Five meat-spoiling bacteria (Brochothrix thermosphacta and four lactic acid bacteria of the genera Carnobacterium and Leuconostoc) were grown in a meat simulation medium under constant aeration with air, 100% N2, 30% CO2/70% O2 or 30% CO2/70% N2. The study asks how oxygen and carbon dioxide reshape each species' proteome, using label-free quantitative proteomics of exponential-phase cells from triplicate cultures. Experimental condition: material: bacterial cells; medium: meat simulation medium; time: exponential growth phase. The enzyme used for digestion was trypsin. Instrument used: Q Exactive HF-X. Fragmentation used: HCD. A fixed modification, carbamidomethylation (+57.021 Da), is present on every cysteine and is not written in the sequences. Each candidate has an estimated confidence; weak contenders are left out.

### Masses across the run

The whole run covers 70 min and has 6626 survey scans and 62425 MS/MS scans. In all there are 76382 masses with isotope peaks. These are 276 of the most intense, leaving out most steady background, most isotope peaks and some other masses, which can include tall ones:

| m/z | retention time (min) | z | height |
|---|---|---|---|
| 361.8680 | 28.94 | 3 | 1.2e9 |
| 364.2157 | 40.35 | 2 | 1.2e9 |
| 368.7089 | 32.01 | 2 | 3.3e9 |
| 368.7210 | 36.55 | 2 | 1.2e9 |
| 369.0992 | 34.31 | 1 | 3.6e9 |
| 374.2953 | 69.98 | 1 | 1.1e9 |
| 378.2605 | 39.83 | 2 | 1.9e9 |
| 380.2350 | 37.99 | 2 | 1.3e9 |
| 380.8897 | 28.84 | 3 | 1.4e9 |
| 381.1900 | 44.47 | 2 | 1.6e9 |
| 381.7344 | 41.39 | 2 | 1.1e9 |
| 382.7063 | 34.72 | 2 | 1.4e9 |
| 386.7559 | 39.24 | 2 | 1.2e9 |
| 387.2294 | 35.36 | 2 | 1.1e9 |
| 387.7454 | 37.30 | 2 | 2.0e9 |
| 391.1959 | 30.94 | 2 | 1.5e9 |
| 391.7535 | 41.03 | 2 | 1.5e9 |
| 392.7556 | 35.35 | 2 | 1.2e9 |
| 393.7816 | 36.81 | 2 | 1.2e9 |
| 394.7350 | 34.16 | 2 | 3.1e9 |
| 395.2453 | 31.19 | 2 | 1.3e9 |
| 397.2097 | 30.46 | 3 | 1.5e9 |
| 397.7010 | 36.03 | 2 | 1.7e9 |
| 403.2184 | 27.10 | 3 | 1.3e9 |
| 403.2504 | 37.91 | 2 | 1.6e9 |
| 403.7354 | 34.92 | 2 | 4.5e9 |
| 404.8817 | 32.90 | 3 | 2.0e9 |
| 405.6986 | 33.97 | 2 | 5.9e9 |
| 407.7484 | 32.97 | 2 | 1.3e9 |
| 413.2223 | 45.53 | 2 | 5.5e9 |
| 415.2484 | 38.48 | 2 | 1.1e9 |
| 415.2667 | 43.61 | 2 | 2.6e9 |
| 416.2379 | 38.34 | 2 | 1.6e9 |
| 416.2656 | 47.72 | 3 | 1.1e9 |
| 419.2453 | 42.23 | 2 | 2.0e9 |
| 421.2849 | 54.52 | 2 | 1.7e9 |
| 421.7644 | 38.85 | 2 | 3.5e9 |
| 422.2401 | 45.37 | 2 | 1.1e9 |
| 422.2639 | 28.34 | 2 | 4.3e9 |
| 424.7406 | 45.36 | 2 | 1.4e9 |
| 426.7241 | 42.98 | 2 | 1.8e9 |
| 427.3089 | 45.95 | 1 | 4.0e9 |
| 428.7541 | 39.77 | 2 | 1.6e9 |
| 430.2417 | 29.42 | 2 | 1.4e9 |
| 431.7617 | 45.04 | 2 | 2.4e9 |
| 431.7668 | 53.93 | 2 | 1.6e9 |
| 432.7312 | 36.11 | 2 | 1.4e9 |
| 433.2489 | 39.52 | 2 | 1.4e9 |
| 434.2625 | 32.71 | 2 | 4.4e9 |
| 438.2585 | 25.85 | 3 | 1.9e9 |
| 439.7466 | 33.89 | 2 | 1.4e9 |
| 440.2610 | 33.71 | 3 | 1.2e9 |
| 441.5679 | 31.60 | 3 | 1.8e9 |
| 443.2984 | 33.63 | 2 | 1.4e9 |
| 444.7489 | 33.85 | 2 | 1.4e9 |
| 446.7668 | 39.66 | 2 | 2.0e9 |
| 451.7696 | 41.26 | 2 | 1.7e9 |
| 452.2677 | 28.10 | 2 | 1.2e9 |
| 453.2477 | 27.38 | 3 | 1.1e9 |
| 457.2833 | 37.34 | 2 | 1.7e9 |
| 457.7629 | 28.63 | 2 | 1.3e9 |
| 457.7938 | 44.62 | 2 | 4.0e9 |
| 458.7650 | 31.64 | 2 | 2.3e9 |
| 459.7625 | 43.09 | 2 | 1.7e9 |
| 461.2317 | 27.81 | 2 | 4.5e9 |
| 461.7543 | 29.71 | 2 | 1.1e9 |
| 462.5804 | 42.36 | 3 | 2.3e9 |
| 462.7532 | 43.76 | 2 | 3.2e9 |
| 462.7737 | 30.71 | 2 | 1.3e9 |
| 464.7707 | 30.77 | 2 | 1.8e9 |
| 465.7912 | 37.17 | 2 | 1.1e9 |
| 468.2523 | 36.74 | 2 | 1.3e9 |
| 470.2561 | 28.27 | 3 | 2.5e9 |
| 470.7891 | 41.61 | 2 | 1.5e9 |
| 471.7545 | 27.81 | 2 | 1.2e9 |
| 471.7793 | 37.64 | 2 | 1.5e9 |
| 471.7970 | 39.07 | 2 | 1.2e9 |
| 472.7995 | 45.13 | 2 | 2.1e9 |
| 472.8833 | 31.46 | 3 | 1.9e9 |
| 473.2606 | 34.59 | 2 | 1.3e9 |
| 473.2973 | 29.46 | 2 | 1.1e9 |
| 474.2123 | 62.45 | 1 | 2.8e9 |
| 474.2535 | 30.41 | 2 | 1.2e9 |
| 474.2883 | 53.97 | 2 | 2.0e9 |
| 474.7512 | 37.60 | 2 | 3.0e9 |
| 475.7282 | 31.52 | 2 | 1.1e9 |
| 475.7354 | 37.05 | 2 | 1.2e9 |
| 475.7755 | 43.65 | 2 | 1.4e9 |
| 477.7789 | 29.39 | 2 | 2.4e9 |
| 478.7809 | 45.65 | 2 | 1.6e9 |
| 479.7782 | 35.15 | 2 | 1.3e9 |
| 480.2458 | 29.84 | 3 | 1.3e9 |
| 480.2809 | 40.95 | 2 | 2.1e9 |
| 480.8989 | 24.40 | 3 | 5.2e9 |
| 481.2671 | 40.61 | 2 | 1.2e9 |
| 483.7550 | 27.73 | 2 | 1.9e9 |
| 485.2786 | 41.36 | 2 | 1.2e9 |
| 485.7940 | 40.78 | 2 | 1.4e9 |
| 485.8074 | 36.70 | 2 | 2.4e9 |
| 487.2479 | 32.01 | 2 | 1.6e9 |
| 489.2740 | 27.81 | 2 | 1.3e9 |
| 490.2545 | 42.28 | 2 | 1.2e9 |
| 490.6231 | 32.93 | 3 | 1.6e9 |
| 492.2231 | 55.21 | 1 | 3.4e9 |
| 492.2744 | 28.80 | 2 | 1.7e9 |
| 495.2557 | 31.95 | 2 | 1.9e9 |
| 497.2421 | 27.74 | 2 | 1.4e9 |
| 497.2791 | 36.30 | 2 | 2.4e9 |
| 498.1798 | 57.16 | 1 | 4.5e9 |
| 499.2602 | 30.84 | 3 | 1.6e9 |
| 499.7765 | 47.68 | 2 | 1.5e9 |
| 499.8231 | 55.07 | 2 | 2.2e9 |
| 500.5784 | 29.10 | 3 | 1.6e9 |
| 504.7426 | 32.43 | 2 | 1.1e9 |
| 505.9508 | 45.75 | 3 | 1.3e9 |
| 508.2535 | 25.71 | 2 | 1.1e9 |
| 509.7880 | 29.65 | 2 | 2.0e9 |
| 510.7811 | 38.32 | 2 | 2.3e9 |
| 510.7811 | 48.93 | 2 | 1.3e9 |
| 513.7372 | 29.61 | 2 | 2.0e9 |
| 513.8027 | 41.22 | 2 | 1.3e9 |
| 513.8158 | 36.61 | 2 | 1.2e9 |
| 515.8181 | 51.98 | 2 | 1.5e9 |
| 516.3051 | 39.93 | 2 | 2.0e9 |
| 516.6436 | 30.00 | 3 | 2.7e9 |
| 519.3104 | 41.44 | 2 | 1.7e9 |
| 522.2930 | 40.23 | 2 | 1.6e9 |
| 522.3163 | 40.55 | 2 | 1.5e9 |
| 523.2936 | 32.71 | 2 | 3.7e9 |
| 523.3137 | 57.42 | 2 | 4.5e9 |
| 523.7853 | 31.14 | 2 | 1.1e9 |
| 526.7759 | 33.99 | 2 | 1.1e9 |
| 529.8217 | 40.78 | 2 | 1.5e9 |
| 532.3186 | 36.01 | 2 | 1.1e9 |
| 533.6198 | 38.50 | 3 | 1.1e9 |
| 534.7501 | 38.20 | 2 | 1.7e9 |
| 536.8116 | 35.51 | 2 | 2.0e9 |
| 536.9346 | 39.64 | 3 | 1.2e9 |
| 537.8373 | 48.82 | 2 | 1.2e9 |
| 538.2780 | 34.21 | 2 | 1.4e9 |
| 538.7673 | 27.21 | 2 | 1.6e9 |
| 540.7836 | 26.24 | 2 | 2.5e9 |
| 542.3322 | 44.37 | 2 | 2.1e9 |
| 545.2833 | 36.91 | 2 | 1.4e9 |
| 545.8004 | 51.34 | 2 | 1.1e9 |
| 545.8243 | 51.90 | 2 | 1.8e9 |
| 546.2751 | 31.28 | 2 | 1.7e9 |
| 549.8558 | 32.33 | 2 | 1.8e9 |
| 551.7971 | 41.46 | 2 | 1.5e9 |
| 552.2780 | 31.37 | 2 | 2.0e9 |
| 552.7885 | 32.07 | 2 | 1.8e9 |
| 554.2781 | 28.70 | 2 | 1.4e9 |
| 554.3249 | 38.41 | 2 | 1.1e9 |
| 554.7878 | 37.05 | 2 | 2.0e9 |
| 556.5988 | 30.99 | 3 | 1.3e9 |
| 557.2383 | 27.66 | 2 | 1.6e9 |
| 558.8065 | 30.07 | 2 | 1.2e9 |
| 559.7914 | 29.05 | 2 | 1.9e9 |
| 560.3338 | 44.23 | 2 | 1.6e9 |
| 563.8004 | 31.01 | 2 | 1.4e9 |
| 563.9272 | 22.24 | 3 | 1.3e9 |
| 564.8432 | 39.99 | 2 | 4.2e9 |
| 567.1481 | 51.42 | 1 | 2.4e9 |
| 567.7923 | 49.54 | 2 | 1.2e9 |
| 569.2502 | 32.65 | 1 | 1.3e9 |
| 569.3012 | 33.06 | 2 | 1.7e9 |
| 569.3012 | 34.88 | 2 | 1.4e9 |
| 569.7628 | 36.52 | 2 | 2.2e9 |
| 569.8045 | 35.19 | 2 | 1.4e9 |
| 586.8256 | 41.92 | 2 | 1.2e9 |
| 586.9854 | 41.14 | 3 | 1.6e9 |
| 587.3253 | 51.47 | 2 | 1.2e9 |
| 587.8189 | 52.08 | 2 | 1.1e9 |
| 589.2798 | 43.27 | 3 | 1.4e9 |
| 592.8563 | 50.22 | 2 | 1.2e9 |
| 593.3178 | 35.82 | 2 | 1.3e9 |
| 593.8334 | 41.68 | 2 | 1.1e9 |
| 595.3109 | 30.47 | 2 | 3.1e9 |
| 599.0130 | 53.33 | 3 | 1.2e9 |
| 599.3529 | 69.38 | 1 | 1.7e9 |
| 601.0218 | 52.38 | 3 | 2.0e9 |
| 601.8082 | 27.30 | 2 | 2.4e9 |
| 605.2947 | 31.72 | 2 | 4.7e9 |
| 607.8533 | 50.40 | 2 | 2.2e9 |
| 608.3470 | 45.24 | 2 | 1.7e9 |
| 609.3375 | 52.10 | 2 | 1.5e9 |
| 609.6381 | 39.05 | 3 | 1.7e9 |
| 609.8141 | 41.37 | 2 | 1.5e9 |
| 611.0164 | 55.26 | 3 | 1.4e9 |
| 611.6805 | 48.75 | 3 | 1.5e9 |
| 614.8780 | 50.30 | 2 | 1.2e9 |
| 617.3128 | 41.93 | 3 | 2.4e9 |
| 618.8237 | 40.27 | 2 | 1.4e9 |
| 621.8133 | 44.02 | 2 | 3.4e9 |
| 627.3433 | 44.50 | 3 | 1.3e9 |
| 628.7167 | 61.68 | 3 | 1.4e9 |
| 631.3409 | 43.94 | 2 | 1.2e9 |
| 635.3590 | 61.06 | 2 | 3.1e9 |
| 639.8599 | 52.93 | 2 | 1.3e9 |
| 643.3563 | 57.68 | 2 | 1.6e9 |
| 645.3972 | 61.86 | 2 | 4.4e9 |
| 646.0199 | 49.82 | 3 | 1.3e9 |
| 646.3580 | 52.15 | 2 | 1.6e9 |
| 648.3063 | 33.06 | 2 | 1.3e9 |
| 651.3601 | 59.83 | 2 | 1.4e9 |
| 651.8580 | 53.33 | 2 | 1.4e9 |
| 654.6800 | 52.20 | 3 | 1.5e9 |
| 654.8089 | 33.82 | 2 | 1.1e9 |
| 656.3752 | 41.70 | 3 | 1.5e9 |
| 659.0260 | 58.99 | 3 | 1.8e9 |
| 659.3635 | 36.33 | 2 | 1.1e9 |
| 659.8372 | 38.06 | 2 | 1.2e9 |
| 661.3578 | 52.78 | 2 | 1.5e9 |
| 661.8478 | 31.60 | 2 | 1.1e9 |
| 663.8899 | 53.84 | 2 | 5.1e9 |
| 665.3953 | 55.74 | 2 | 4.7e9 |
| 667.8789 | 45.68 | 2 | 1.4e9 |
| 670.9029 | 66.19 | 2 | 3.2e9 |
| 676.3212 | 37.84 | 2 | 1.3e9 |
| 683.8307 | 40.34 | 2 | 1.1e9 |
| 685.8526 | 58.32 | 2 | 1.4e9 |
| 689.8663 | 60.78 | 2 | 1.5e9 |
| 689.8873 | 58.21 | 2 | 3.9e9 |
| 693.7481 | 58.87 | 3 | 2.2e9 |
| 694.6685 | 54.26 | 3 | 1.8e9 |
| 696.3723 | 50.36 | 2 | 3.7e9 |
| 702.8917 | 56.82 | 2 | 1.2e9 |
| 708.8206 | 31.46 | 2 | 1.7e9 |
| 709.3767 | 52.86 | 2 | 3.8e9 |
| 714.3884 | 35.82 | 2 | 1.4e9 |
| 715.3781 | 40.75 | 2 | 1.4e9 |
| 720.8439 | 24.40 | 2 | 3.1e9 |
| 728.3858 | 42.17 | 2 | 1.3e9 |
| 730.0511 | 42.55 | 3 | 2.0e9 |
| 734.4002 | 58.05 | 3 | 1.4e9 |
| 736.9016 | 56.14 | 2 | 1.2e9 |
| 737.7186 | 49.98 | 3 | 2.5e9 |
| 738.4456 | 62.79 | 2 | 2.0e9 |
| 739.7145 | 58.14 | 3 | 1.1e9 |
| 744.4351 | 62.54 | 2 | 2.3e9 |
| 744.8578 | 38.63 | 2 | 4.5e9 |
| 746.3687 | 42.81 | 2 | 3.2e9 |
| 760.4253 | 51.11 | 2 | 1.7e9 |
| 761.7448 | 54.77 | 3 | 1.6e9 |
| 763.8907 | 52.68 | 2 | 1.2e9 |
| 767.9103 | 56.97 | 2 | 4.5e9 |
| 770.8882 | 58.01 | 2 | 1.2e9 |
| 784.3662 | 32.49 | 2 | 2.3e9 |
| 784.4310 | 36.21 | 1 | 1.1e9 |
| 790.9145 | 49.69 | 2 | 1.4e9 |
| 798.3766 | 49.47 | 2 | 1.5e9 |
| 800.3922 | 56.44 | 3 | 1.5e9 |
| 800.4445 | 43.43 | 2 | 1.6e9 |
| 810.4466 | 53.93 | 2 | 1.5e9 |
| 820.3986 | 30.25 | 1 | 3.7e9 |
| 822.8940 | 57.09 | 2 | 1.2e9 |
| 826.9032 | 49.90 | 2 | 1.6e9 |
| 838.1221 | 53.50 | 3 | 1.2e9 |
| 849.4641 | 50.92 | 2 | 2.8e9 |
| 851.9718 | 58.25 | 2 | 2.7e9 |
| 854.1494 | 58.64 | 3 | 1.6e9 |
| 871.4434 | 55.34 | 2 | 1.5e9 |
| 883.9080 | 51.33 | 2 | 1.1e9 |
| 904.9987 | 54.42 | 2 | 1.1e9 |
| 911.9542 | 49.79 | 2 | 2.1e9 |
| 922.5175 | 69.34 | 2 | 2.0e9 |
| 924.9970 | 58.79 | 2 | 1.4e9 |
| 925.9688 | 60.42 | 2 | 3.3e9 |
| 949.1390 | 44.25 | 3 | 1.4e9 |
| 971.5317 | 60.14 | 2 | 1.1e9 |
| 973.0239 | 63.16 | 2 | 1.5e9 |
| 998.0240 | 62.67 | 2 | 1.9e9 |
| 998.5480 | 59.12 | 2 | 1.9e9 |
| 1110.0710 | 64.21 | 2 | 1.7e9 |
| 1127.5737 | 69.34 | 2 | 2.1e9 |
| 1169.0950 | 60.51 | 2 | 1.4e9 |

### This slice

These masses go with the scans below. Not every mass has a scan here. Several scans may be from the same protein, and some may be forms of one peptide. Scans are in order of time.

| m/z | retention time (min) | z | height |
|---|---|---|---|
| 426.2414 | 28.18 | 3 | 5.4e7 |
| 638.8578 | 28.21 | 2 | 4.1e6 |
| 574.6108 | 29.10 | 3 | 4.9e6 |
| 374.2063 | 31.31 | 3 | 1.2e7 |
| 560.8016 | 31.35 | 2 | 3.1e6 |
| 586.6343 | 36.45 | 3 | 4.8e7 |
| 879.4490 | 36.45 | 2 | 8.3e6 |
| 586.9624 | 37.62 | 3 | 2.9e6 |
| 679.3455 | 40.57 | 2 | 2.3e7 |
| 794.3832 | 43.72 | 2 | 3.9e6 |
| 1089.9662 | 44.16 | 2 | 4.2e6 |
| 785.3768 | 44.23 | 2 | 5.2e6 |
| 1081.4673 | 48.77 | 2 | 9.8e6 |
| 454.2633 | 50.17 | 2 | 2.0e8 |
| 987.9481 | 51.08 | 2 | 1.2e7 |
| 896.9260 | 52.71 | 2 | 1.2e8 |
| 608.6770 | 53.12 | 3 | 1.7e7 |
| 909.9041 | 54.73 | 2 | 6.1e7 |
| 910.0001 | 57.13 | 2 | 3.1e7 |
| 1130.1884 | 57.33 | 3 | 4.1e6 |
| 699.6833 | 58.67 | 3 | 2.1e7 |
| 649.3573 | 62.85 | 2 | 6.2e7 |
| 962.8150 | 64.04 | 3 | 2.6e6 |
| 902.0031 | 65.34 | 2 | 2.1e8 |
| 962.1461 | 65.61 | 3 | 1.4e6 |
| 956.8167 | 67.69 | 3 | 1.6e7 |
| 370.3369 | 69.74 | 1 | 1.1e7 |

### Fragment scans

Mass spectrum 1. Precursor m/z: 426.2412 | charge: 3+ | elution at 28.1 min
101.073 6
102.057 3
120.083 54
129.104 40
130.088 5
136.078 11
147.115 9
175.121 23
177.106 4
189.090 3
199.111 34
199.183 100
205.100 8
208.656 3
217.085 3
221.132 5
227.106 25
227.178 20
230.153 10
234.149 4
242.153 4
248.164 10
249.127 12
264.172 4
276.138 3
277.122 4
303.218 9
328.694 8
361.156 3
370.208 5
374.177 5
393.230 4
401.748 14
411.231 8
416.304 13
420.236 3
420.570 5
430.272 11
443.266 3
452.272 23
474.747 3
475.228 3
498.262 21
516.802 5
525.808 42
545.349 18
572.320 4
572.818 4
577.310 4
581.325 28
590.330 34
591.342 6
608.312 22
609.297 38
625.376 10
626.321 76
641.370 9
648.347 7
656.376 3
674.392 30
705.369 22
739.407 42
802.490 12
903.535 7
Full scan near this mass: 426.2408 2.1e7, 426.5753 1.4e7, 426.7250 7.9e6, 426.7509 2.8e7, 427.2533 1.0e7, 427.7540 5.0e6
Rank 1: PEFTKEEIKR
Estimated probability: 0.99
Source protein: Glutamine synthetase (glnA, A0AAW9JX88)
Assignments:
175.121 → y1
303.218 → y2
416.304 → y3
208.656 → y3++
545.349 → y4
674.392 → y5
802.490 → y6
401.748 → y6++
903.535 → y7
452.272 → y7++
525.808 → y8++
590.330 → y9++
227.106 → b2
374.177 → b3
475.228 → b4
264.172 → y4-H2O++
656.376 → y5-H2O
328.694 → y5-H2O++
393.230 → y6-NH3++
443.266 → y7-H2O++
516.802 → y8-H2O++
581.325 → y9-H2O++
199.111 → a2
420.236 → precursor-H2O+++
420.570 → precursor-NH3+++
221.132 → int. FT-CO
230.153 → int. TK
249.127 → int. FT
277.122 → int. EF
102.057 → imm E
120.083 → imm F
Probable second peptide in the scan: FGAM(ox)PVSK (2+), giving y1 147.115, b2 205.100, y2 234.149, b3 276.138, y4 430.272, y5 577.310, y6 648.347, y7 705.369

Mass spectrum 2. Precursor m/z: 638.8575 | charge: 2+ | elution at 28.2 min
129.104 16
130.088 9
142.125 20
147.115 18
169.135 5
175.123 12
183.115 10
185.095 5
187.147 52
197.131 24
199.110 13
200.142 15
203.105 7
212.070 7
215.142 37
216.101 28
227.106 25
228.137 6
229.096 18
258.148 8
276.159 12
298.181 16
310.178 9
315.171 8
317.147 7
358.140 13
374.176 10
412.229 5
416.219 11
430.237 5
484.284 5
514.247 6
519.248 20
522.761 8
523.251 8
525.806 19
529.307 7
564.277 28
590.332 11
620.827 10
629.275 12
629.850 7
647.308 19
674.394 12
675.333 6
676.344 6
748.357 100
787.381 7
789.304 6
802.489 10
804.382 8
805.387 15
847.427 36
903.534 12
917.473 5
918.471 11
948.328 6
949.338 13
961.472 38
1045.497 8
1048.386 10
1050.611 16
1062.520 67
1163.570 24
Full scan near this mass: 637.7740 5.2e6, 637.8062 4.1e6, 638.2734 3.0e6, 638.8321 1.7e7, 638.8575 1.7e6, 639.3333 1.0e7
The same neutral mass as scan 1, in a different charge state and at about the same time. Shared peaks include scan 1's b2, b3, y1, y5, y6, y7, y8++ and y9++.
Rank 1: PEFTKEEIKR
Estimated probability: 0.90
Source protein: Glutamine synthetase (glnA, A0AAW9JX88)
Assignments:
175.123 → y1
674.394 → y5
802.489 → y6
903.534 → y7
1050.611 → y8
525.806 → y8++
590.332 → y9++
227.106 → b2
374.176 → b3
199.110 → a2
629.850 → precursor-H2O++
Probable second peptide in the scan: ITTNVTQNEEK (2+), giving y1 147.115, b2 215.142, y2 276.159, b4 430.237, y4 519.248, b5 529.307, y5 647.308, y6 748.357, y7 847.427, y8 961.472, y9 1062.520, y10 1163.570

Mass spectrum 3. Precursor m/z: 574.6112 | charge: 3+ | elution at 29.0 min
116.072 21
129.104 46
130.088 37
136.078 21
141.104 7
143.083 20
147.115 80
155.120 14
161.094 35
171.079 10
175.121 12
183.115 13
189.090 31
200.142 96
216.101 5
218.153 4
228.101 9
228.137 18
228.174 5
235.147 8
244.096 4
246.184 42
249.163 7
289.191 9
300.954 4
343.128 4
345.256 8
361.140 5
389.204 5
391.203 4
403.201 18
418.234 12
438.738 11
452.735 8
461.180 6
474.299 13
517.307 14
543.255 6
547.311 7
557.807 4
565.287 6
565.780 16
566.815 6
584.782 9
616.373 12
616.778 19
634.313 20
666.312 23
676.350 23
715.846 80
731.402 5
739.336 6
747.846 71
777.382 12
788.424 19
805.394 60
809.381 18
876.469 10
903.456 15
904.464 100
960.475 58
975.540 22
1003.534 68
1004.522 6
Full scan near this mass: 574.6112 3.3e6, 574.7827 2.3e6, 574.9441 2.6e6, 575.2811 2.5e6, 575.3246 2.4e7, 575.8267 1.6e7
Rank 1: NIYVM(ox)TEEERHER
Estimated probability: 0.90
Source protein: Glutamine synthetase (glnA, A0AAW9JX88)
Assignments:
175.121 → y1
543.255 → y8++
616.778 → y9++
666.312 → y10++
747.846 → y11++
228.137 → b2
391.203 → b3
584.782 → y9-CH4SO++
634.313 → y10-CH4SO++
715.846 → y11-CH4SO++
739.336 → y11-NH3++
200.142 → a2
136.078 → imm Y
Probable second peptide in the scan: STGDGDVVEAAK (2+), giving y1 147.115, b2 189.090, y2 218.153, y3 289.191, b4 361.140, y4 418.234, y5 517.307, y6 616.373, y7 731.402, y8 788.424, y9 903.456, y10 960.475

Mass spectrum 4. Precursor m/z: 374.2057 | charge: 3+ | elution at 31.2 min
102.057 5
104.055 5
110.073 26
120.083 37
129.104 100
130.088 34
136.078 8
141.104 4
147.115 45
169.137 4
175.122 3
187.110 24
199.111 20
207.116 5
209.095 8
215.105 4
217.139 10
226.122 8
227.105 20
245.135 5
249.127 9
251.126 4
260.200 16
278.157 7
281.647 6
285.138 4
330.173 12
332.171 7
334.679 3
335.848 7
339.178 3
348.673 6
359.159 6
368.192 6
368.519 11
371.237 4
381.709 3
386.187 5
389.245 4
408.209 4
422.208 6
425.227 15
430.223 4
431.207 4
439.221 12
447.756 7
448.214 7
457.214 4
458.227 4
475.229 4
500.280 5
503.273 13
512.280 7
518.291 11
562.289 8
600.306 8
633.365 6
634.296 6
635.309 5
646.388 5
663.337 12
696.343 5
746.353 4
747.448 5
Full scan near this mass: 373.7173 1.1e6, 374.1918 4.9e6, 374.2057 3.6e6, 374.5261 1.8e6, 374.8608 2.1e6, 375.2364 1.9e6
Relative to scan 2, this peptide measures about 156.11 Da lighter. The peaks in common include that scan's b2. Shifted by that mass, divided by the ion's charge: that scan's y5 to 518.291 (y4 here), y6 to 646.388 (y5 here), y8++ to 447.756 (y7++ here), y9++ to 512.280 (y8++ here).
Rank 1: PEFTKEEIK
Estimated probability: 0.99
Source protein: Glutamine synthetase (glnA, A0AAW9JX88)
Assignments:
147.115 → y1
260.200 → y2
389.245 → y3
518.291 → y4
646.388 → y5
447.756 → y7++
512.280 → y8++
227.105 → b2
475.229 → b4
431.207 → b7++
129.104 → y1-H2O
130.088 → y1-NH3
371.237 → y3-H2O
500.280 → y4-H2O
503.273 → y8-H2O++
209.095 → b2-H2O
457.214 → b4-H2O
422.208 → b7-H2O++
199.111 → a2
102.057 → imm E
120.083 → imm F
Probable second peptide in the scan: DKDVTHFMK (3+), giving y2 278.157, b3 359.159, y3 425.227, y4 562.289, y5 663.337, b6 696.343

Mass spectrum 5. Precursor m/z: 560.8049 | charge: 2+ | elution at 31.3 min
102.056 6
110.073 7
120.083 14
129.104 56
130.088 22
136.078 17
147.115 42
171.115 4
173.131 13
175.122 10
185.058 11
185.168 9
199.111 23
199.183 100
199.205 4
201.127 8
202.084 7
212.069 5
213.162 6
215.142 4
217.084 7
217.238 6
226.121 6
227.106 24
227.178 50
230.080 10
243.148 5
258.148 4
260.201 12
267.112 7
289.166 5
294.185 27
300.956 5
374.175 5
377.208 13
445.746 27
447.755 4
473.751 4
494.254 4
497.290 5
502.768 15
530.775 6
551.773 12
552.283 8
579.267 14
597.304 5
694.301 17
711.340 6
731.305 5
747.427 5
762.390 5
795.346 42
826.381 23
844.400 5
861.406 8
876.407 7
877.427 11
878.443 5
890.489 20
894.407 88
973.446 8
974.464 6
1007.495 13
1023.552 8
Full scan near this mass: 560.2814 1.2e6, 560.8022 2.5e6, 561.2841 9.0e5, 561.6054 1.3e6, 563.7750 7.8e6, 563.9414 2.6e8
Same neutral mass as scan 4, in a different charge state and at about the same time. The peaks in common include scan 4's b2, y1, y2 and y7++.
Rank 1: PEFTKEEIK
Estimated probability: 0.99
Source protein: Glutamine synthetase (glnA, A0AAW9JX88)
Assignments:
147.115 → y1
260.201 → y2
747.427 → y6
447.755 → y7++
1023.552 → y8
227.106 → b2
374.175 → b3
861.406 → b7
129.104 → y1-H2O
130.088 → y1-NH3
199.111 → a2
552.283 → precursor-NH3++
102.056 → imm E
120.083 → imm F

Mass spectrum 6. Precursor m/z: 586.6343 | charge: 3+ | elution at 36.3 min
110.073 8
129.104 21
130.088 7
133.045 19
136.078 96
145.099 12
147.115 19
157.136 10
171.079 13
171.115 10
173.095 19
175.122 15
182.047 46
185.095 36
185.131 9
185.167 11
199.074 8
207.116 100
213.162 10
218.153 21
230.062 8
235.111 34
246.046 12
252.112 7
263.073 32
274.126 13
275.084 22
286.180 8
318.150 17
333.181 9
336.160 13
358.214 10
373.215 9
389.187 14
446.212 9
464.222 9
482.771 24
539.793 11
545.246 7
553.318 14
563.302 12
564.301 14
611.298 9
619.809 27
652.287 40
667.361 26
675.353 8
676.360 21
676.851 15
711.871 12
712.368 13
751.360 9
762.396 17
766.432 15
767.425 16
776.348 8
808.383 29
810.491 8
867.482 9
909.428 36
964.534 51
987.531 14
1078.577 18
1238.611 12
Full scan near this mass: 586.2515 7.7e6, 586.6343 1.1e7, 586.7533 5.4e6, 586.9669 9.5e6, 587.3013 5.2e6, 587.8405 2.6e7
Rank 1: AYTAICNPTVNSYKR
Estimated probability: 0.99
Source protein: Glutamine synthetase (glnA, A0AAW9JX88)
Assignments:
175.122 → y1
553.318 → y4
667.361 → y5
766.432 → y6
867.482 → y7
964.534 → y8
482.771 → y8++
1078.577 → y9
539.793 → y9++
1238.611 → y10
619.809 → y10++
711.871 → y12++
762.396 → y13++
235.111 → b2
336.160 → b3
611.298 → y10-NH3++
318.150 → b3-H2O
389.187 → b4-H2O
776.348 → b7-H2O
207.116 → a2
145.099 → int. TA-CO
157.136 → int. AI-CO
173.095 → int. TA
185.131 → int. AI
274.126 → int. IC
275.084 → int. CN
286.180 → int. TAI
446.212 → int. TAIC
133.045 → imm C(cam)
136.078 → imm Y
712.368 → y12++ isotope
Probable second peptide in the scan: DM(ox)TGVGMMDAK (2+), giving y1 147.115, y2 218.153, b2 263.073, y3 333.181, y4 464.222, y6 652.287, y7 751.360, y8 808.383, y9 909.428

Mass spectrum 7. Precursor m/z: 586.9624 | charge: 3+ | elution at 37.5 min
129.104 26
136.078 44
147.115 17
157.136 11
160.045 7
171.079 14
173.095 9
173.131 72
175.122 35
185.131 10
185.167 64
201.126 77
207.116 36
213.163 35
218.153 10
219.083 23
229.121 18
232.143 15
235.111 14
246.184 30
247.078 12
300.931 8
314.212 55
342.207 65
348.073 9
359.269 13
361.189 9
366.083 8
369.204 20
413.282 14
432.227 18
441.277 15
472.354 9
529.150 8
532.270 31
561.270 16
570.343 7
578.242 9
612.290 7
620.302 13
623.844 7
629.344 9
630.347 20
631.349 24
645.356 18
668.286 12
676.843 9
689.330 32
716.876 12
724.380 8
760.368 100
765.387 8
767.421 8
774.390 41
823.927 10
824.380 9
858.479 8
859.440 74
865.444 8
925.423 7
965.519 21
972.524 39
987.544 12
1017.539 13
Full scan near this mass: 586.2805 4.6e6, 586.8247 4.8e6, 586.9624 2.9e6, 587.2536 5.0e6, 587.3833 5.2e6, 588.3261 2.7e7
Relative to scan 6, this peptide measures about 0.98 Da heavier. The peaks in common include that scan's b2 and y1. Shifted by that mass, divided by the ion's charge: that scan's y6 to 767.421, y8 to 965.519, y10++ to 620.302.
Rank 1: AYTAICNPTVN(deam)SYKR
Estimated probability: 0.60
Source protein: Glutamine synthetase (glnA, A0AAW9JX88), if the peptide is right
Assignments:
175.122 → y1
767.421 → y6
965.519 → y8
620.302 → y10++
676.843 → y11++
235.111 → b2
207.116 → a2
136.078 → imm Y

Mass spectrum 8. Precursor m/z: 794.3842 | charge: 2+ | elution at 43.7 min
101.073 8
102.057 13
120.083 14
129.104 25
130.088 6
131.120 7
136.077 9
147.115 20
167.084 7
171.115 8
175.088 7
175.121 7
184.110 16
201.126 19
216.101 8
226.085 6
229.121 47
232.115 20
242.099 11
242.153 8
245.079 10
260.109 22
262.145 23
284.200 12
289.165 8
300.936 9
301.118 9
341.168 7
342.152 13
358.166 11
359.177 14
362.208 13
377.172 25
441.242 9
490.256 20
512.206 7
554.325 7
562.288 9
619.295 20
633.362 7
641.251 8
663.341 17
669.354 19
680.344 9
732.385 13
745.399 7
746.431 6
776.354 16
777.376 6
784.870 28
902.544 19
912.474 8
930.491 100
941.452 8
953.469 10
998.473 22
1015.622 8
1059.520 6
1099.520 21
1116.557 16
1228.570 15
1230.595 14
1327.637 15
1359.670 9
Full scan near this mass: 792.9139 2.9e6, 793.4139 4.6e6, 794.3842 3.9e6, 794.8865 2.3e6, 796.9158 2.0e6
Rank 1: LDENGEPTLELN(deam)DK
Estimated probability: 0.99
Source protein: Glutamine synthetase (glnA, A0AAW9JX88)
Assignments:
147.115 → y1
262.145 → y2
377.172 → y3
490.256 → y4
619.295 → y5
732.385 → y6
930.491 → y8
1116.557 → y10
1230.595 → y11
229.121 → b2
358.166 → b3
129.104 → y1-H2O
130.088 → y1-NH3
912.474 → y8-H2O
1099.520 → y10-NH3
512.206 → b5-NH3
641.251 → b6-NH3
201.126 → a2
245.079 → int. DE
301.118 → int. ENG
441.242 → int. EPTL
554.325 → int. PTLEL
669.354 → int. PTLELN(deam)
102.057 → imm E

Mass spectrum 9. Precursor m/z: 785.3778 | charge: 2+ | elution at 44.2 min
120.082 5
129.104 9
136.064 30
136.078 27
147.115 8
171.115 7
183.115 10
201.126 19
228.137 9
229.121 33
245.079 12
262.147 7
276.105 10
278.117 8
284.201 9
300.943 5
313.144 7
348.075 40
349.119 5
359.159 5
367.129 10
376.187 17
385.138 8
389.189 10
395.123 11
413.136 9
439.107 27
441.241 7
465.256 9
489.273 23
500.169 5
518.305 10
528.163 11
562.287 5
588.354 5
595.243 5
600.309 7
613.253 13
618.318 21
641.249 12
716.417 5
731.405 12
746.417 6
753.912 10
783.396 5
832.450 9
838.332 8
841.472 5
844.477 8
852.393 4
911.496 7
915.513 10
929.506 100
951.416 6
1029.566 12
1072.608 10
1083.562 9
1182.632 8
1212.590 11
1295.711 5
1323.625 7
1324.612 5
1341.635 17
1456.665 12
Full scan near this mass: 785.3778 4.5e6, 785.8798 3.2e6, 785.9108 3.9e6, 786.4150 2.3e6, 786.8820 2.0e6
Against scan 8, the neutral mass is about 18.01 Da lighter. Recurring here: that scan's b2 and y1. Moved by the same mass: that scan's y11 to 1212.590.
Rank 1: LDEN(-nh3)GEPTLELNDK
Estimated probability: 0.70
Source protein: Glutamine synthetase (glnA, A0AAW9JX88), if the peptide is right
Assignments:
147.115 → y1
376.187 → y3
489.273 → y4
618.318 → y5
731.405 → y6
832.450 → y7
929.506 → y8
465.256 → y8++
1212.590 → y11
1341.635 → y12
1456.665 → y13
229.121 → b2
641.249 → b6
129.104 → y1-H2O
359.159 → y3-NH3
600.309 → y5-H2O
911.496 → y8-H2O
1323.625 → y12-H2O
1324.612 → y12-NH3
201.126 → a2
613.253 → a6
228.137 → int. LN
245.079 → int. DE
413.136 → int. EN(-nh3)GE
441.241 → int. EPTL

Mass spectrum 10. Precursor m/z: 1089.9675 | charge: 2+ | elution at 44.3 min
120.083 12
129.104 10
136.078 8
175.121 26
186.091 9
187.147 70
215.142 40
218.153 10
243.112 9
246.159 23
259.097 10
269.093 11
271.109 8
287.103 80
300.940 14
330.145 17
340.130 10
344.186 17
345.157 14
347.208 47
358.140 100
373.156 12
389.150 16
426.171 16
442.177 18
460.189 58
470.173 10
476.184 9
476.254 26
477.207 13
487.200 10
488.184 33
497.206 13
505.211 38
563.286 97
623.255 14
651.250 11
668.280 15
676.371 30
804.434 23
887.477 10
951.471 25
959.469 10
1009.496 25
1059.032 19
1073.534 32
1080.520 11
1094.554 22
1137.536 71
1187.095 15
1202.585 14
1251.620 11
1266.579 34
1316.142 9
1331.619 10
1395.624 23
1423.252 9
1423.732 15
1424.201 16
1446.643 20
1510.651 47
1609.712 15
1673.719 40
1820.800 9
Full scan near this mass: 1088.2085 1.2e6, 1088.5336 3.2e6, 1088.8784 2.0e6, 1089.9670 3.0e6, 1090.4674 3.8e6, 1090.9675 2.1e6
Rank 1: DGNAFYDEEGEM(ox)QLSETAR selected as M+1
Estimated probability: 0.99
Source protein: Glutamine synthetase (glnA, A0AAW9JX88)
Assignments:
175.121 → y1
246.159 → y2
347.208 → y3
476.254 → y4
563.286 → y5
676.371 → y6
804.434 → y7
951.471 → y8
1080.520 → y9
1137.536 → y10
1266.579 → y11
1395.624 → y12
1510.651 → y13
1673.719 → y14
1820.800 → y15
287.103 → b3
358.140 → b4
505.211 → b5
668.280 → b6
1073.534 → y10-CH4SO
1202.585 → y11-CH4SO
1331.619 → y12-CH4SO
1609.712 → y14-CH4SO
269.093 → b3-H2O
340.130 → b4-H2O
487.200 → b5-H2O
488.184 → b5-NH3
651.250 → b6-NH3
330.145 → a4
186.091 → int. NA
243.112 → int. GNA
259.097 → int. EE
426.171 → int. FYD
497.206 → int. AFYD
120.083 → imm F
136.078 → imm Y

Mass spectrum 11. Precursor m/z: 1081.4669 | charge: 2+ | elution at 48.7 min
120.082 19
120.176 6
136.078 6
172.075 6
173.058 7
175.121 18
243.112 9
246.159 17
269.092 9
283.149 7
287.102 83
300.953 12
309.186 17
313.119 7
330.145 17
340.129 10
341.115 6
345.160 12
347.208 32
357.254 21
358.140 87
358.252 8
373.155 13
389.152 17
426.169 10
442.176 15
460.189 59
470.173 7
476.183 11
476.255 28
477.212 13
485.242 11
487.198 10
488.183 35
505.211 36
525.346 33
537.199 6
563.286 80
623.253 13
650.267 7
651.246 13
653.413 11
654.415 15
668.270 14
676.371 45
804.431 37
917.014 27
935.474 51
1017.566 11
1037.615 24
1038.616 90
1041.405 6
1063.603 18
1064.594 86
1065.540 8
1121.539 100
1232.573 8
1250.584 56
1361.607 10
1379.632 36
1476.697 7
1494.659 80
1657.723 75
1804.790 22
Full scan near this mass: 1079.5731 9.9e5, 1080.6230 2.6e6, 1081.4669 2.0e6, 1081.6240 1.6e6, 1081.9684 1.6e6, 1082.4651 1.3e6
Rank 1: DGNAFYDEEGEMQLSETAR
Estimated probability: 0.99
Source protein: Glutamine synthetase (glnA, A0AAW9JX88)
Assignments:
175.121 → y1
246.159 → y2
347.208 → y3
476.255 → y4
563.286 → y5
676.371 → y6
804.431 → y7
935.474 → y8
1121.539 → y10
1250.584 → y11
1379.632 → y12
1494.659 → y13
1657.723 → y14
1804.790 → y15
173.058 → b2
287.102 → b3
358.140 → b4
505.211 → b5
668.270 → b6
1232.573 → y11-H2O
1361.607 → y12-H2O
269.092 → b3-H2O
340.129 → b4-H2O
341.115 → b4-NH3
487.198 → b5-H2O
488.183 → b5-NH3
650.267 → b6-H2O
651.246 → b6-NH3
330.145 → a4
477.212 → a5
172.075 → int. GN
243.112 → int. GNA
389.152 → int. EMQ
426.169 → int. FYD
120.082 → imm F
136.078 → imm Y

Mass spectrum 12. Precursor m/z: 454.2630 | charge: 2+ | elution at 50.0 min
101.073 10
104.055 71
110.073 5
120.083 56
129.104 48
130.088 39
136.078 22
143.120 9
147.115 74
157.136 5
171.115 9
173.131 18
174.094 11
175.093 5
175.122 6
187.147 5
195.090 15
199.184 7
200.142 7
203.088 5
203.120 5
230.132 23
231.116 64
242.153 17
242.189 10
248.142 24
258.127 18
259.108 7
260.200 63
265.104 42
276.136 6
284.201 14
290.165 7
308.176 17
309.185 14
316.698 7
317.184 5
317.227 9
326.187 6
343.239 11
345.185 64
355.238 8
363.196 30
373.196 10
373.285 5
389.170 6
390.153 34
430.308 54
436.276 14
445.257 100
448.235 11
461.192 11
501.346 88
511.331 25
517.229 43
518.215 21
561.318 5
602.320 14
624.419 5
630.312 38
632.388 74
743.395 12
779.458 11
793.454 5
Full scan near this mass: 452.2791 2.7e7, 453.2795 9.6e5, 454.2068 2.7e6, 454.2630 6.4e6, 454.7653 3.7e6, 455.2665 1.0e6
Rank 1: QFMAGILK
Estimated probability: 0.99
Source protein: Glutamine synthetase (glnA, A0AAW9JX88)
Assignments:
147.115 → y1
260.200 → y2
373.285 → y3
430.308 → y4
501.346 → y5
632.388 → y6
316.698 → y6++
779.458 → y7
276.136 → b2
129.104 → y1-H2O
130.088 → y1-NH3
242.189 → y2-H2O
258.127 → b2-H2O
259.108 → b2-NH3
389.170 → b3-H2O
390.153 → b3-NH3
461.192 → b4-NH3
517.229 → b5-H2O
518.215 → b5-NH3
630.312 → b6-H2O
743.395 → b7-H2O
101.073 → a1
248.142 → a2
445.257 → precursor-H2O++
143.120 → int. GI-CO
171.115 → int. GI
175.093 → int. MA-CO
203.088 → int. MA
242.153 → int. AGI
284.201 → int. GIL
355.238 → int. AGIL
373.196 → int. MAGI
104.055 → imm M
120.083 → imm F

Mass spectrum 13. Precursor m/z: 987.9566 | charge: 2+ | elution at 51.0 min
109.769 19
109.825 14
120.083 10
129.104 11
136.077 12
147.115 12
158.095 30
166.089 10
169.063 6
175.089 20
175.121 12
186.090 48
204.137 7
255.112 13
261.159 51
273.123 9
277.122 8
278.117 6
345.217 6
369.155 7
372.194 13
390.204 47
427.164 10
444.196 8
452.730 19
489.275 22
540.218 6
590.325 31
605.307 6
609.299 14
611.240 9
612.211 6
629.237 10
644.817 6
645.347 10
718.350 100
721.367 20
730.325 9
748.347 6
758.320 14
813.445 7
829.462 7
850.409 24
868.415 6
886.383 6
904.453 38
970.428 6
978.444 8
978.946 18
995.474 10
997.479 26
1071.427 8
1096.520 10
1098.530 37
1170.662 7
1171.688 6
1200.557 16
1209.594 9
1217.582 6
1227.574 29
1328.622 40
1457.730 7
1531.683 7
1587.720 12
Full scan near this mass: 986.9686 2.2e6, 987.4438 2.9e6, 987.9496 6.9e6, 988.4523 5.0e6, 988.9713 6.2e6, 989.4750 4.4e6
Rank 1: GGYFDFAPTDLGENCRR
Estimated probability: 0.90
Source protein: Glutamine synthetase (glnA, A0AAW9JX88)
Assignments:
175.121 → y1
605.307 → y4
904.453 → y7
1217.582 → y10
609.299 → y10++
644.817 → y11++
718.350 → y12++
278.117 → b3
540.218 → b5
758.320 → b7
158.095 → y1-NH3
1200.557 → y10-NH3
730.325 → a7
978.946 → precursor-H2O++
120.083 → imm F
136.077 → imm Y

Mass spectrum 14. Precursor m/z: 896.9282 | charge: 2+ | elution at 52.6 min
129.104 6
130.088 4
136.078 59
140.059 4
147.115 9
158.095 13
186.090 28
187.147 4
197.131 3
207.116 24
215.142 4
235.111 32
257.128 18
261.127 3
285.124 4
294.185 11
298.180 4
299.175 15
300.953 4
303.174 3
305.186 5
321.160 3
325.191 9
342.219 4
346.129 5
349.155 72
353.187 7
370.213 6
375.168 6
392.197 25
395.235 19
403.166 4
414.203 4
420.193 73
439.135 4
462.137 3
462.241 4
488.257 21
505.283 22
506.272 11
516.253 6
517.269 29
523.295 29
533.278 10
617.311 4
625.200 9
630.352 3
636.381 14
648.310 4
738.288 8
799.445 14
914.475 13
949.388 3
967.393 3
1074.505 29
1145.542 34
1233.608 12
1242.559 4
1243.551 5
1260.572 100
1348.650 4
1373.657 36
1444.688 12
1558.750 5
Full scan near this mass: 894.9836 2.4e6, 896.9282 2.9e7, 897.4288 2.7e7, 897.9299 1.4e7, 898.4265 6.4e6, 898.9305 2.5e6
Rank 1: YANAIDACDYIQTFK
Estimated probability: 0.99
Source protein: Glutamine synthetase (glnA, A0AAW9JX88)
Assignments:
147.115 → y1
294.185 → y2
395.235 → y3
523.295 → y4
636.381 → y5
799.445 → y6
914.475 → y7
1074.505 → y8
1145.542 → y9
1260.572 → y10
1373.657 → y11
1444.688 → y12
1558.750 → y13
235.111 → b2
349.155 → b3
420.193 → b4
533.278 → b5
648.310 → b6
129.104 → y1-H2O
130.088 → y1-NH3
505.283 → y4-H2O
506.272 → y4-NH3
1242.559 → y10-H2O
1243.551 → y10-NH3
403.166 → b4-NH3
516.253 → b5-NH3
207.116 → a2
321.160 → a3
392.197 → a4
158.095 → int. AN-CO
186.090 → int. AN
257.128 → int. ANA
299.175 → int. NAI
370.213 → int. ANAI
414.203 → int. NAID
439.135 → int. CDY
462.137 → int. DACD
136.078 → imm Y

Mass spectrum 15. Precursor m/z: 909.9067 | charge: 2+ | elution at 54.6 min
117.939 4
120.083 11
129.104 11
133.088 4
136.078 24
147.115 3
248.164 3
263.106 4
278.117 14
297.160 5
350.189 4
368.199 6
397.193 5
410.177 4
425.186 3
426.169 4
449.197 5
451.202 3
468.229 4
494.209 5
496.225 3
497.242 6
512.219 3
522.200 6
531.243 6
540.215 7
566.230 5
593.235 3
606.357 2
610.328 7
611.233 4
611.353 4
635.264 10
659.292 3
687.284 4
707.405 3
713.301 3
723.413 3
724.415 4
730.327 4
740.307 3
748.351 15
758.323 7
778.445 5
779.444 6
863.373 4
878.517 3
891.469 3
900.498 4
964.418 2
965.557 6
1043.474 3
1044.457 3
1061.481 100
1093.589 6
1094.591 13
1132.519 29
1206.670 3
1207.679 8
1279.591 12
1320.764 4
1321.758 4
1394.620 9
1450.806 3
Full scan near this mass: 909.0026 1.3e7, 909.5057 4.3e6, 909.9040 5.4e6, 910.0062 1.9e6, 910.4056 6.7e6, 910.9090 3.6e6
Relative to scan 13, this peptide measures about 156.10 Da lighter. The peaks in common include that scan's b3, b5 and b7. Moved by the same mass, divided by the ion's charge: that scan's y4 to 449.197 (y3 here), y7 to 748.351 (y6 here), y10 to 1061.481 (y9 here), y10++ to 531.243 (y9++ here).
Rank 1: GGYFDFAPTDLGENCR
Estimated probability: 0.99
Source protein: Glutamine synthetase (glnA, A0AAW9JX88)
Assignments:
449.197 → y3
635.264 → y5
748.351 → y6
863.373 → y7
964.418 → y8
1061.481 → y9
531.243 → y9++
1132.519 → y10
1279.591 → y11
1394.620 → y12
278.117 → b3
425.186 → b4
540.215 → b5
687.284 → b6
758.323 → b7
1043.474 → y9-H2O
1044.457 → y9-NH3
522.200 → b5-H2O
740.307 → b7-H2O
397.193 → a4
512.219 → a5
659.292 → a6
730.327 → a7
263.106 → int. FD
410.177 → int. FDF
426.169 → int. YFD
120.083 → imm F
136.078 → imm Y

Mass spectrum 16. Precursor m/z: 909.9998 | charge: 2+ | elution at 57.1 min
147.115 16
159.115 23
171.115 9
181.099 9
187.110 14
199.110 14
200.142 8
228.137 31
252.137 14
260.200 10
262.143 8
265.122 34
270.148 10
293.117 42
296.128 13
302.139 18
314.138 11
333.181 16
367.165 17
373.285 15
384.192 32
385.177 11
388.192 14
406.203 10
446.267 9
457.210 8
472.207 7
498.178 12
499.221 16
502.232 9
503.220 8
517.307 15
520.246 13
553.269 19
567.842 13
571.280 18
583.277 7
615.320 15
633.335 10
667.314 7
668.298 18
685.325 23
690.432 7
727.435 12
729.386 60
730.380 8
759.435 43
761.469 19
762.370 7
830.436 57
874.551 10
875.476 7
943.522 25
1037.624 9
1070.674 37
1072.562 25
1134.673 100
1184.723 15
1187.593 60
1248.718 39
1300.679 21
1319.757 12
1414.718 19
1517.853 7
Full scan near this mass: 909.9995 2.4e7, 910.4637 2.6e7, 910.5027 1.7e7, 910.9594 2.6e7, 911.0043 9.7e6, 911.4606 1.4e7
Rank 1: SVDPTANPYLAM(ox)AVLLK
Estimated probability: 0.99
Source protein: Glutamine synthetase (glnA, A0AAW9JX88)
Assignments:
147.115 → y1
260.200 → y2
373.285 → y3
690.432 → y6
761.469 → y7
874.551 → y8
1037.624 → y9
1134.673 → y10
567.842 → y10++
1248.718 → y11
1319.757 → y12
1517.853 → y14
759.435 → y14++
187.110 → b2
302.139 → b3
571.280 → b6
685.325 → b7
1070.674 → y10-CH4SO
1184.723 → y11-CH4SO
727.435 → y14-CH4SO++
553.269 → b6-H2O
667.314 → b7-H2O
668.298 → b7-NH3
159.115 → a2
252.137 → int. PTA-H2O
270.148 → int. PTA
296.128 → int. DPT-H2O
314.138 → int. DPT
384.192 → int. PTAN
385.177 → int. DPTA
Probable second peptide in the scan: EYLNLDEITPDALADK (2+), giving y2 262.143, b2 293.117, y3 333.181, b3 406.203, y4 446.267, y5 517.307, b4 520.246, b5 633.335, y7 729.386, y8 830.436, y9 943.522, y10 1072.562, y11 1187.593, y12 1300.679, y13 1414.718

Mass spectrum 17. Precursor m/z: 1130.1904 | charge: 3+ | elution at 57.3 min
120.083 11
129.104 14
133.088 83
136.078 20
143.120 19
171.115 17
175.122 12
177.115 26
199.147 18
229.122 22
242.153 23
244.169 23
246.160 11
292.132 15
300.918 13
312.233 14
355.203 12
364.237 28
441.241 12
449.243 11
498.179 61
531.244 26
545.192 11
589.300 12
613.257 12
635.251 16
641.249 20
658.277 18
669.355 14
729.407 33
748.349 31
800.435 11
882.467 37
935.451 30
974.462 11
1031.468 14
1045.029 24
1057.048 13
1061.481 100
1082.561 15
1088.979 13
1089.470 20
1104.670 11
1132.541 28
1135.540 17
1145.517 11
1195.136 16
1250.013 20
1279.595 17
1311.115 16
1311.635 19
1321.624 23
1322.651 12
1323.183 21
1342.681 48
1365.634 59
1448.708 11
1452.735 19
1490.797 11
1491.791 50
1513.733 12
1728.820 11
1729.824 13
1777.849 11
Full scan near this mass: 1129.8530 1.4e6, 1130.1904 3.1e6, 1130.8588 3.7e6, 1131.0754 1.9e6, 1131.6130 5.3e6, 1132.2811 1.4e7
Rank 1: LDENGEPTLELN(deam)DKGGYFDFAPTDLGENCR selected as M+1
Estimated probability: 0.90
Source protein: Glutamine synthetase (glnA, A0AAW9JX88)
Assignments:
175.122 → y1
748.349 → y6
1061.481 → y9
531.244 → y9++
1279.595 → y11
1031.468 → y18++
1088.979 → y19++
1145.517 → y20++
1365.634 → y24++
229.122 → b2
658.277 → b6
641.249 → b6-NH3
441.241 → int. EPTL
669.355 → int. PTLELN(deam)
120.083 → imm F
136.078 → imm Y

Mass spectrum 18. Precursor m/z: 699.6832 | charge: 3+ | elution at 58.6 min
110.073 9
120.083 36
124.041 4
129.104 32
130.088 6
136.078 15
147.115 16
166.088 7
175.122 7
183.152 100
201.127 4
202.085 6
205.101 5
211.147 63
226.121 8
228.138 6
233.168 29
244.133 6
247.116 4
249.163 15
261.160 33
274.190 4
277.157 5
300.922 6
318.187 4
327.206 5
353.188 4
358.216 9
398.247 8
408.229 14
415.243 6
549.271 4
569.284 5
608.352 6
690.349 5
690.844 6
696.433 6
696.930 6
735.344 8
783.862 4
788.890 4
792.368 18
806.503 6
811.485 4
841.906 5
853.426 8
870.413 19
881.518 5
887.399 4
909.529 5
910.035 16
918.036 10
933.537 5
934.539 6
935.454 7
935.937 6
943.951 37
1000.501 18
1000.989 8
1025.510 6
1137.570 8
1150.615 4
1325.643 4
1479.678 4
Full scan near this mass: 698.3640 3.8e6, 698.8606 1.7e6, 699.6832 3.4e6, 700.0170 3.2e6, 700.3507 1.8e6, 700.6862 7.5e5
Rank 1: PLFGVNGSGMHFNMSLFNK
Estimated probability: 0.99
Source protein: Glutamine synthetase (glnA, A0AAW9JX88)
Assignments:
147.115 → y1
261.160 → y2
408.229 → y3
608.352 → y5
853.426 → y7
1000.501 → y8
1137.570 → y9
569.284 → y9++
1325.643 → y11
735.344 → y13++
792.368 → y14++
841.906 → y15++
870.413 → y16++
943.951 → y17++
211.147 → b2
358.216 → b3
415.243 → b4
549.271 → b11++
129.104 → y1-H2O
130.088 → y1-NH3
244.133 → y2-NH3
783.862 → y14-NH3++
183.152 → a2
201.127 → int. SL
202.085 → int. GSG
205.101 → int. FG
318.187 → int. LFG
110.073 → imm H
120.083 → imm F

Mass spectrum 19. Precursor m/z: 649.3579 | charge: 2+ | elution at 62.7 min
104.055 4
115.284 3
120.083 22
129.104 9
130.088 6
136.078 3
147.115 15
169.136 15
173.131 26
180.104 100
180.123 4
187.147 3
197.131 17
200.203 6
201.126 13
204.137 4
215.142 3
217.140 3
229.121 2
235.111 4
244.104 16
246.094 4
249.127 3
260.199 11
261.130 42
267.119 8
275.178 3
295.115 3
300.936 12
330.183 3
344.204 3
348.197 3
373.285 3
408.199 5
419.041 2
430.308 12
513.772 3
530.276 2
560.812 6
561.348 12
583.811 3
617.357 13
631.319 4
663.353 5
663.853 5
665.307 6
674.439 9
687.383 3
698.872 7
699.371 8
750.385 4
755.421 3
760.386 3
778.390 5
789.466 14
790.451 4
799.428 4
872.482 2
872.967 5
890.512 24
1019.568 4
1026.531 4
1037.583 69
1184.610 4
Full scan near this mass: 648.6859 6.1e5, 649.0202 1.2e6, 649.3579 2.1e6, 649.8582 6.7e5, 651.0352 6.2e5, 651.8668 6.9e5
Rank 1: LM(ox)FTDIMGIIK
Estimated probability: 0.99
Source protein: Glutamine synthetase (glnA, A0AAW9JX88)
Assignments:
147.115 → y1
260.199 → y2
373.285 → y3
430.308 → y4
561.348 → y5
674.439 → y6
789.466 → y7
890.512 → y8
1037.583 → y9
1184.610 → y10
261.130 → b2
408.199 → b3
129.104 → y1-H2O
130.088 → y1-NH3
1019.568 → y9-H2O
583.811 → y10-H2O++
197.131 → b2-CH4SO
344.204 → b3-CH4SO
617.357 → precursor-CH4SO++
201.126 → int. DI-CO
229.121 → int. DI
249.127 → int. FT
267.119 → int. M(ox)F-CO
295.115 → int. M(ox)F
104.055 → imm M
120.083 → imm F

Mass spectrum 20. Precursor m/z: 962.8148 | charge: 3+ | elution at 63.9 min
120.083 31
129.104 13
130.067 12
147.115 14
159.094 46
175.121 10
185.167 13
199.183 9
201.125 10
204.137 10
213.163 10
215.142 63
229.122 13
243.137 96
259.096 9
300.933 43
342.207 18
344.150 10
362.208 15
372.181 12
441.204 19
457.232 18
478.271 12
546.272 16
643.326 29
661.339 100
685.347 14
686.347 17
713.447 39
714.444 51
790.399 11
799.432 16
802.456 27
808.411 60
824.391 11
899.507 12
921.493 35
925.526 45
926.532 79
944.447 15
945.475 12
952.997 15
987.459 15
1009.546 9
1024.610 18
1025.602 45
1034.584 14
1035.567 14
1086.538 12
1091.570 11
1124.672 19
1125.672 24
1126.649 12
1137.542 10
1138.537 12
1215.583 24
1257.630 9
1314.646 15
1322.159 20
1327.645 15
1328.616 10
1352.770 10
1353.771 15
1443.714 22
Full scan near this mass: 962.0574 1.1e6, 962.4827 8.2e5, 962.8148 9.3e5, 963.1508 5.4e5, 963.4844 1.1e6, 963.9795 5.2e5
Rank 1: IEESDMYLRPDLTSW(ox)LIFPW(ox)GTGK
Estimated probability: 0.35
Source protein: a variant or close relative of Glutamine synthetase (glnA, A0AAW9JX88), if the peptide is right
Assignments:
147.115 → y1
204.137 → y2
362.208 → y4
661.339 → y6
808.411 → y7
921.493 → y8
1034.584 → y9
243.137 → b2
372.181 → b3
1137.542 → b9
129.104 → y1-H2O
546.272 → y5-H2O
643.326 → y6-H2O
790.399 → y7-H2O
441.204 → b4-H2O
215.142 → a2
201.125 → int. DL-CO
229.122 → int. DL
259.096 → int. EE
120.083 → imm F
159.094 → imm W
1138.537 → b9 isotope

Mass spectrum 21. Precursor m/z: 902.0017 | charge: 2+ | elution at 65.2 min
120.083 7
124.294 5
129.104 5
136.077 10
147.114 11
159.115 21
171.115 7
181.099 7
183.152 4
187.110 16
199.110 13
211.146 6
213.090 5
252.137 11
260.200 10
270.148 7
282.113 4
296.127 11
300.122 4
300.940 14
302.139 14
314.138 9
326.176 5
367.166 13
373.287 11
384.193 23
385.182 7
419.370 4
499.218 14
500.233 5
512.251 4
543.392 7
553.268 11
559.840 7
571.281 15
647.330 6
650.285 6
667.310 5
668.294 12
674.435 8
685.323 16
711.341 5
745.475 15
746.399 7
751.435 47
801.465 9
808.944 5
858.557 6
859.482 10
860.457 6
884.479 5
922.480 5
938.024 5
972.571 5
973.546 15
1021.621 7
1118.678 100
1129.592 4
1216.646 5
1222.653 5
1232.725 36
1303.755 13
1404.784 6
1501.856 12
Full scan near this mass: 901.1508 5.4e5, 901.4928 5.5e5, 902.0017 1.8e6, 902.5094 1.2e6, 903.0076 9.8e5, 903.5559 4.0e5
Compared with scan 16, this peptide measures about 16.00 Da lighter. Recurring here: that scan's b2, b3, b6, b7, y1, y2 and y3. Moved by the same mass: scan 16's y6 to 674.435, y7 to 745.475, y8 to 858.557, y9 to 1021.621, y10 to 1118.678.
Rank 1: SVDPTANPYLAMAVLLK
Estimated probability: 0.99
Source protein: Glutamine synthetase (glnA, A0AAW9JX88)
Assignments:
147.114 → y1
260.200 → y2
373.287 → y3
543.392 → y5
674.435 → y6
745.475 → y7
858.557 → y8
1021.621 → y9
1118.678 → y10
559.840 → y10++
1232.725 → y11
1303.755 → y12
1404.784 → y13
1501.856 → y14
751.435 → y14++
808.944 → y15++
187.110 → b2
302.139 → b3
500.233 → b5
571.281 → b6
685.323 → b7
129.104 → y1-H2O
553.268 → b6-H2O
667.310 → b7-H2O
668.294 → b7-NH3
159.115 → a2
171.115 → int. AV
181.099 → int. PT-H2O
199.110 → int. PT
213.090 → int. DP
252.137 → int. PTA-H2O
270.148 → int. PTA
296.127 → int. DPT-H2O
314.138 → int. DPT
384.193 → int. PTAN
647.330 → int. PYLAMA
136.077 → imm Y

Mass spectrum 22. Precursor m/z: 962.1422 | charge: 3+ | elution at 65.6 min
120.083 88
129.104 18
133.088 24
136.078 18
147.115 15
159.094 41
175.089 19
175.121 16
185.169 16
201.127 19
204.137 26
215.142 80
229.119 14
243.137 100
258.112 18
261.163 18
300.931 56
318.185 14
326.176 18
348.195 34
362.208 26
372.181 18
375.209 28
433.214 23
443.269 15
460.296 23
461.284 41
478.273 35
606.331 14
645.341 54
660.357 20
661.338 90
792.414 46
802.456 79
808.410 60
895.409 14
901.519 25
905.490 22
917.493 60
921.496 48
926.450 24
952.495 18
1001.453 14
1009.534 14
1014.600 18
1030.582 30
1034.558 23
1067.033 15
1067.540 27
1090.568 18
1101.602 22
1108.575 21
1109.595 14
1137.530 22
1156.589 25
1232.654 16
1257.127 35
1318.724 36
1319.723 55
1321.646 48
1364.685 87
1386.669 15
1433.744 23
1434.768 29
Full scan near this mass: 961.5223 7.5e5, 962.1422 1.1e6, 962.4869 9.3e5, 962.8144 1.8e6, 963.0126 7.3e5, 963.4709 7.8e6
Rank 1: IEESDM(ox)YLRPDLDSWLIFPWGTGK
Estimated probability: 0.40
Other contenders: IEESDMYLRPDLDSWLIFPW(ox)GTGK [0.40]
Localization is not certain.
Source protein: Glutamine synthetase (glnA, A0AAW9JX88), if the peptide is right
Assignments under the best match:
147.115 → y1
204.137 → y2
362.208 → y4
645.341 → y6
792.414 → y7
1257.127 → y21++
1321.646 → y22++
243.137 → b2
372.181 → b3
129.104 → y1-H2O
215.142 → a2
326.176 → int. PDL
120.083 → imm F
136.078 → imm Y
159.094 → imm W

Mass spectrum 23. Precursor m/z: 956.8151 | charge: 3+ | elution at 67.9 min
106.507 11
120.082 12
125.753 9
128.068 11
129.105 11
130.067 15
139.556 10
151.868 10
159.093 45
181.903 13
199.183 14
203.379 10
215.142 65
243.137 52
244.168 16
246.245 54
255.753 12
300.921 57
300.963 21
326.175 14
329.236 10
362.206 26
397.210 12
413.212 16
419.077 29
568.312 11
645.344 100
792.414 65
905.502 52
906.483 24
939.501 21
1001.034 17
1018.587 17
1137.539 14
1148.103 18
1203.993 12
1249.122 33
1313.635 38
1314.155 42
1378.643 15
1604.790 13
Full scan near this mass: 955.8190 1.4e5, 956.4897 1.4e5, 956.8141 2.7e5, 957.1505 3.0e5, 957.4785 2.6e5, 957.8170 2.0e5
Rank 1: IEESDMYLRPDLDSWLIFPWGTGK
Estimated probability: 0.90
Source protein: Glutamine synthetase (glnA, A0AAW9JX88)
Assignments:
362.206 → y4
645.344 → y6
792.414 → y7
905.502 → y8
1018.587 → y9
1001.034 → y17++
1148.103 → y19++
1249.122 → y21++
1313.635 → y22++
243.137 → b2
1137.539 → b9
129.105 → y1-H2O
215.142 → a2
326.175 → int. PDL
120.082 → imm F
159.093 → imm W

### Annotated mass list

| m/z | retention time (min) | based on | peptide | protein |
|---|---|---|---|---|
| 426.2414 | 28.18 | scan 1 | PEFTKEEIKR | glnA |
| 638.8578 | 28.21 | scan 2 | PEFTKEEIKR | glnA |
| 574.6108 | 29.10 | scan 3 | NIYVM(ox)TEEERHER | glnA |
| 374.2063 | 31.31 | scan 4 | PEFTKEEIK | glnA |
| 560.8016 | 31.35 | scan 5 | PEFTKEEIK | glnA |
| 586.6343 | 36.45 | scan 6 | AYTAICNPTVNSYKR | glnA |
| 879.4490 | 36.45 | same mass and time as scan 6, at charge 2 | AYTAICNPTVNSYKR | glnA |
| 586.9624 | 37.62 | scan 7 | AYTAICNPTVN(deam)SYKR (uncertain) | glnA, if the peptide is right |
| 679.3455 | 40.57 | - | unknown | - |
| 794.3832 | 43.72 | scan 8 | LDENGEPTLELN(deam)DK | glnA |
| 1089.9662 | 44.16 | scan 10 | DGNAFYDEEGEM(ox)QLSETAR selected as M+1 | glnA |
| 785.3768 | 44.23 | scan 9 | LDEN(-nh3)GEPTLELNDK (uncertain) | glnA, if the peptide is right |
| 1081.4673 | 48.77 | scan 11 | DGNAFYDEEGEMQLSETAR | glnA |
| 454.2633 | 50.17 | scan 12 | QFMAGILK | glnA |
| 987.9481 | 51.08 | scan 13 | GGYFDFAPTDLGENCRR | glnA |
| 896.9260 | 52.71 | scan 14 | YANAIDACDYIQTFK | glnA |
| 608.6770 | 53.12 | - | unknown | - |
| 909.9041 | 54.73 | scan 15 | GGYFDFAPTDLGENCR | glnA |
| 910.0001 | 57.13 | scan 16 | SVDPTANPYLAM(ox)AVLLK | glnA |
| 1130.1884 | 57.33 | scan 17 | LDENGEPTLELN(deam)DKGGYFDFAPTDLGENCR selected as M+1 | glnA |
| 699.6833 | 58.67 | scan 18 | PLFGVNGSGMHFNMSLFNK | glnA |
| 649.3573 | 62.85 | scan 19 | LM(ox)FTDIMGIIK | glnA |
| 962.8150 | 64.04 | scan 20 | IEESDMYLRPDLTSW(ox)LIFPW(ox)GTGK (only a guess) | a variant or close relative of glnA, if the peptide is right |
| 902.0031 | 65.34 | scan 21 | SVDPTANPYLAMAVLLK | glnA |
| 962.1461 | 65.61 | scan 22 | IEESDM(ox)YLRPDLDSWLIFPWGTGK (only a guess) | glnA, if the peptide is right |
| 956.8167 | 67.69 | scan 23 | IEESDMYLRPDLDSWLIFPWGTGK | glnA |
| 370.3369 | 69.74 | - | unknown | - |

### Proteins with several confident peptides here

- Scans 1, 2, 3, 4, 5, 6, 8, 10, 11, 12, 13, 14, 15, 16, 17, 18, 19, 21 and 23: 15 peptides of Glutamine synthetase (glnA, A0AAW9JX88). These scans cover residues 2-11, 23-33, 63-86, 140-170, 201-215, 235-280, 284-298, 336-352 and 371-383 of its 444 residues. Scans 7, 9, 20 and 22 may belong here too.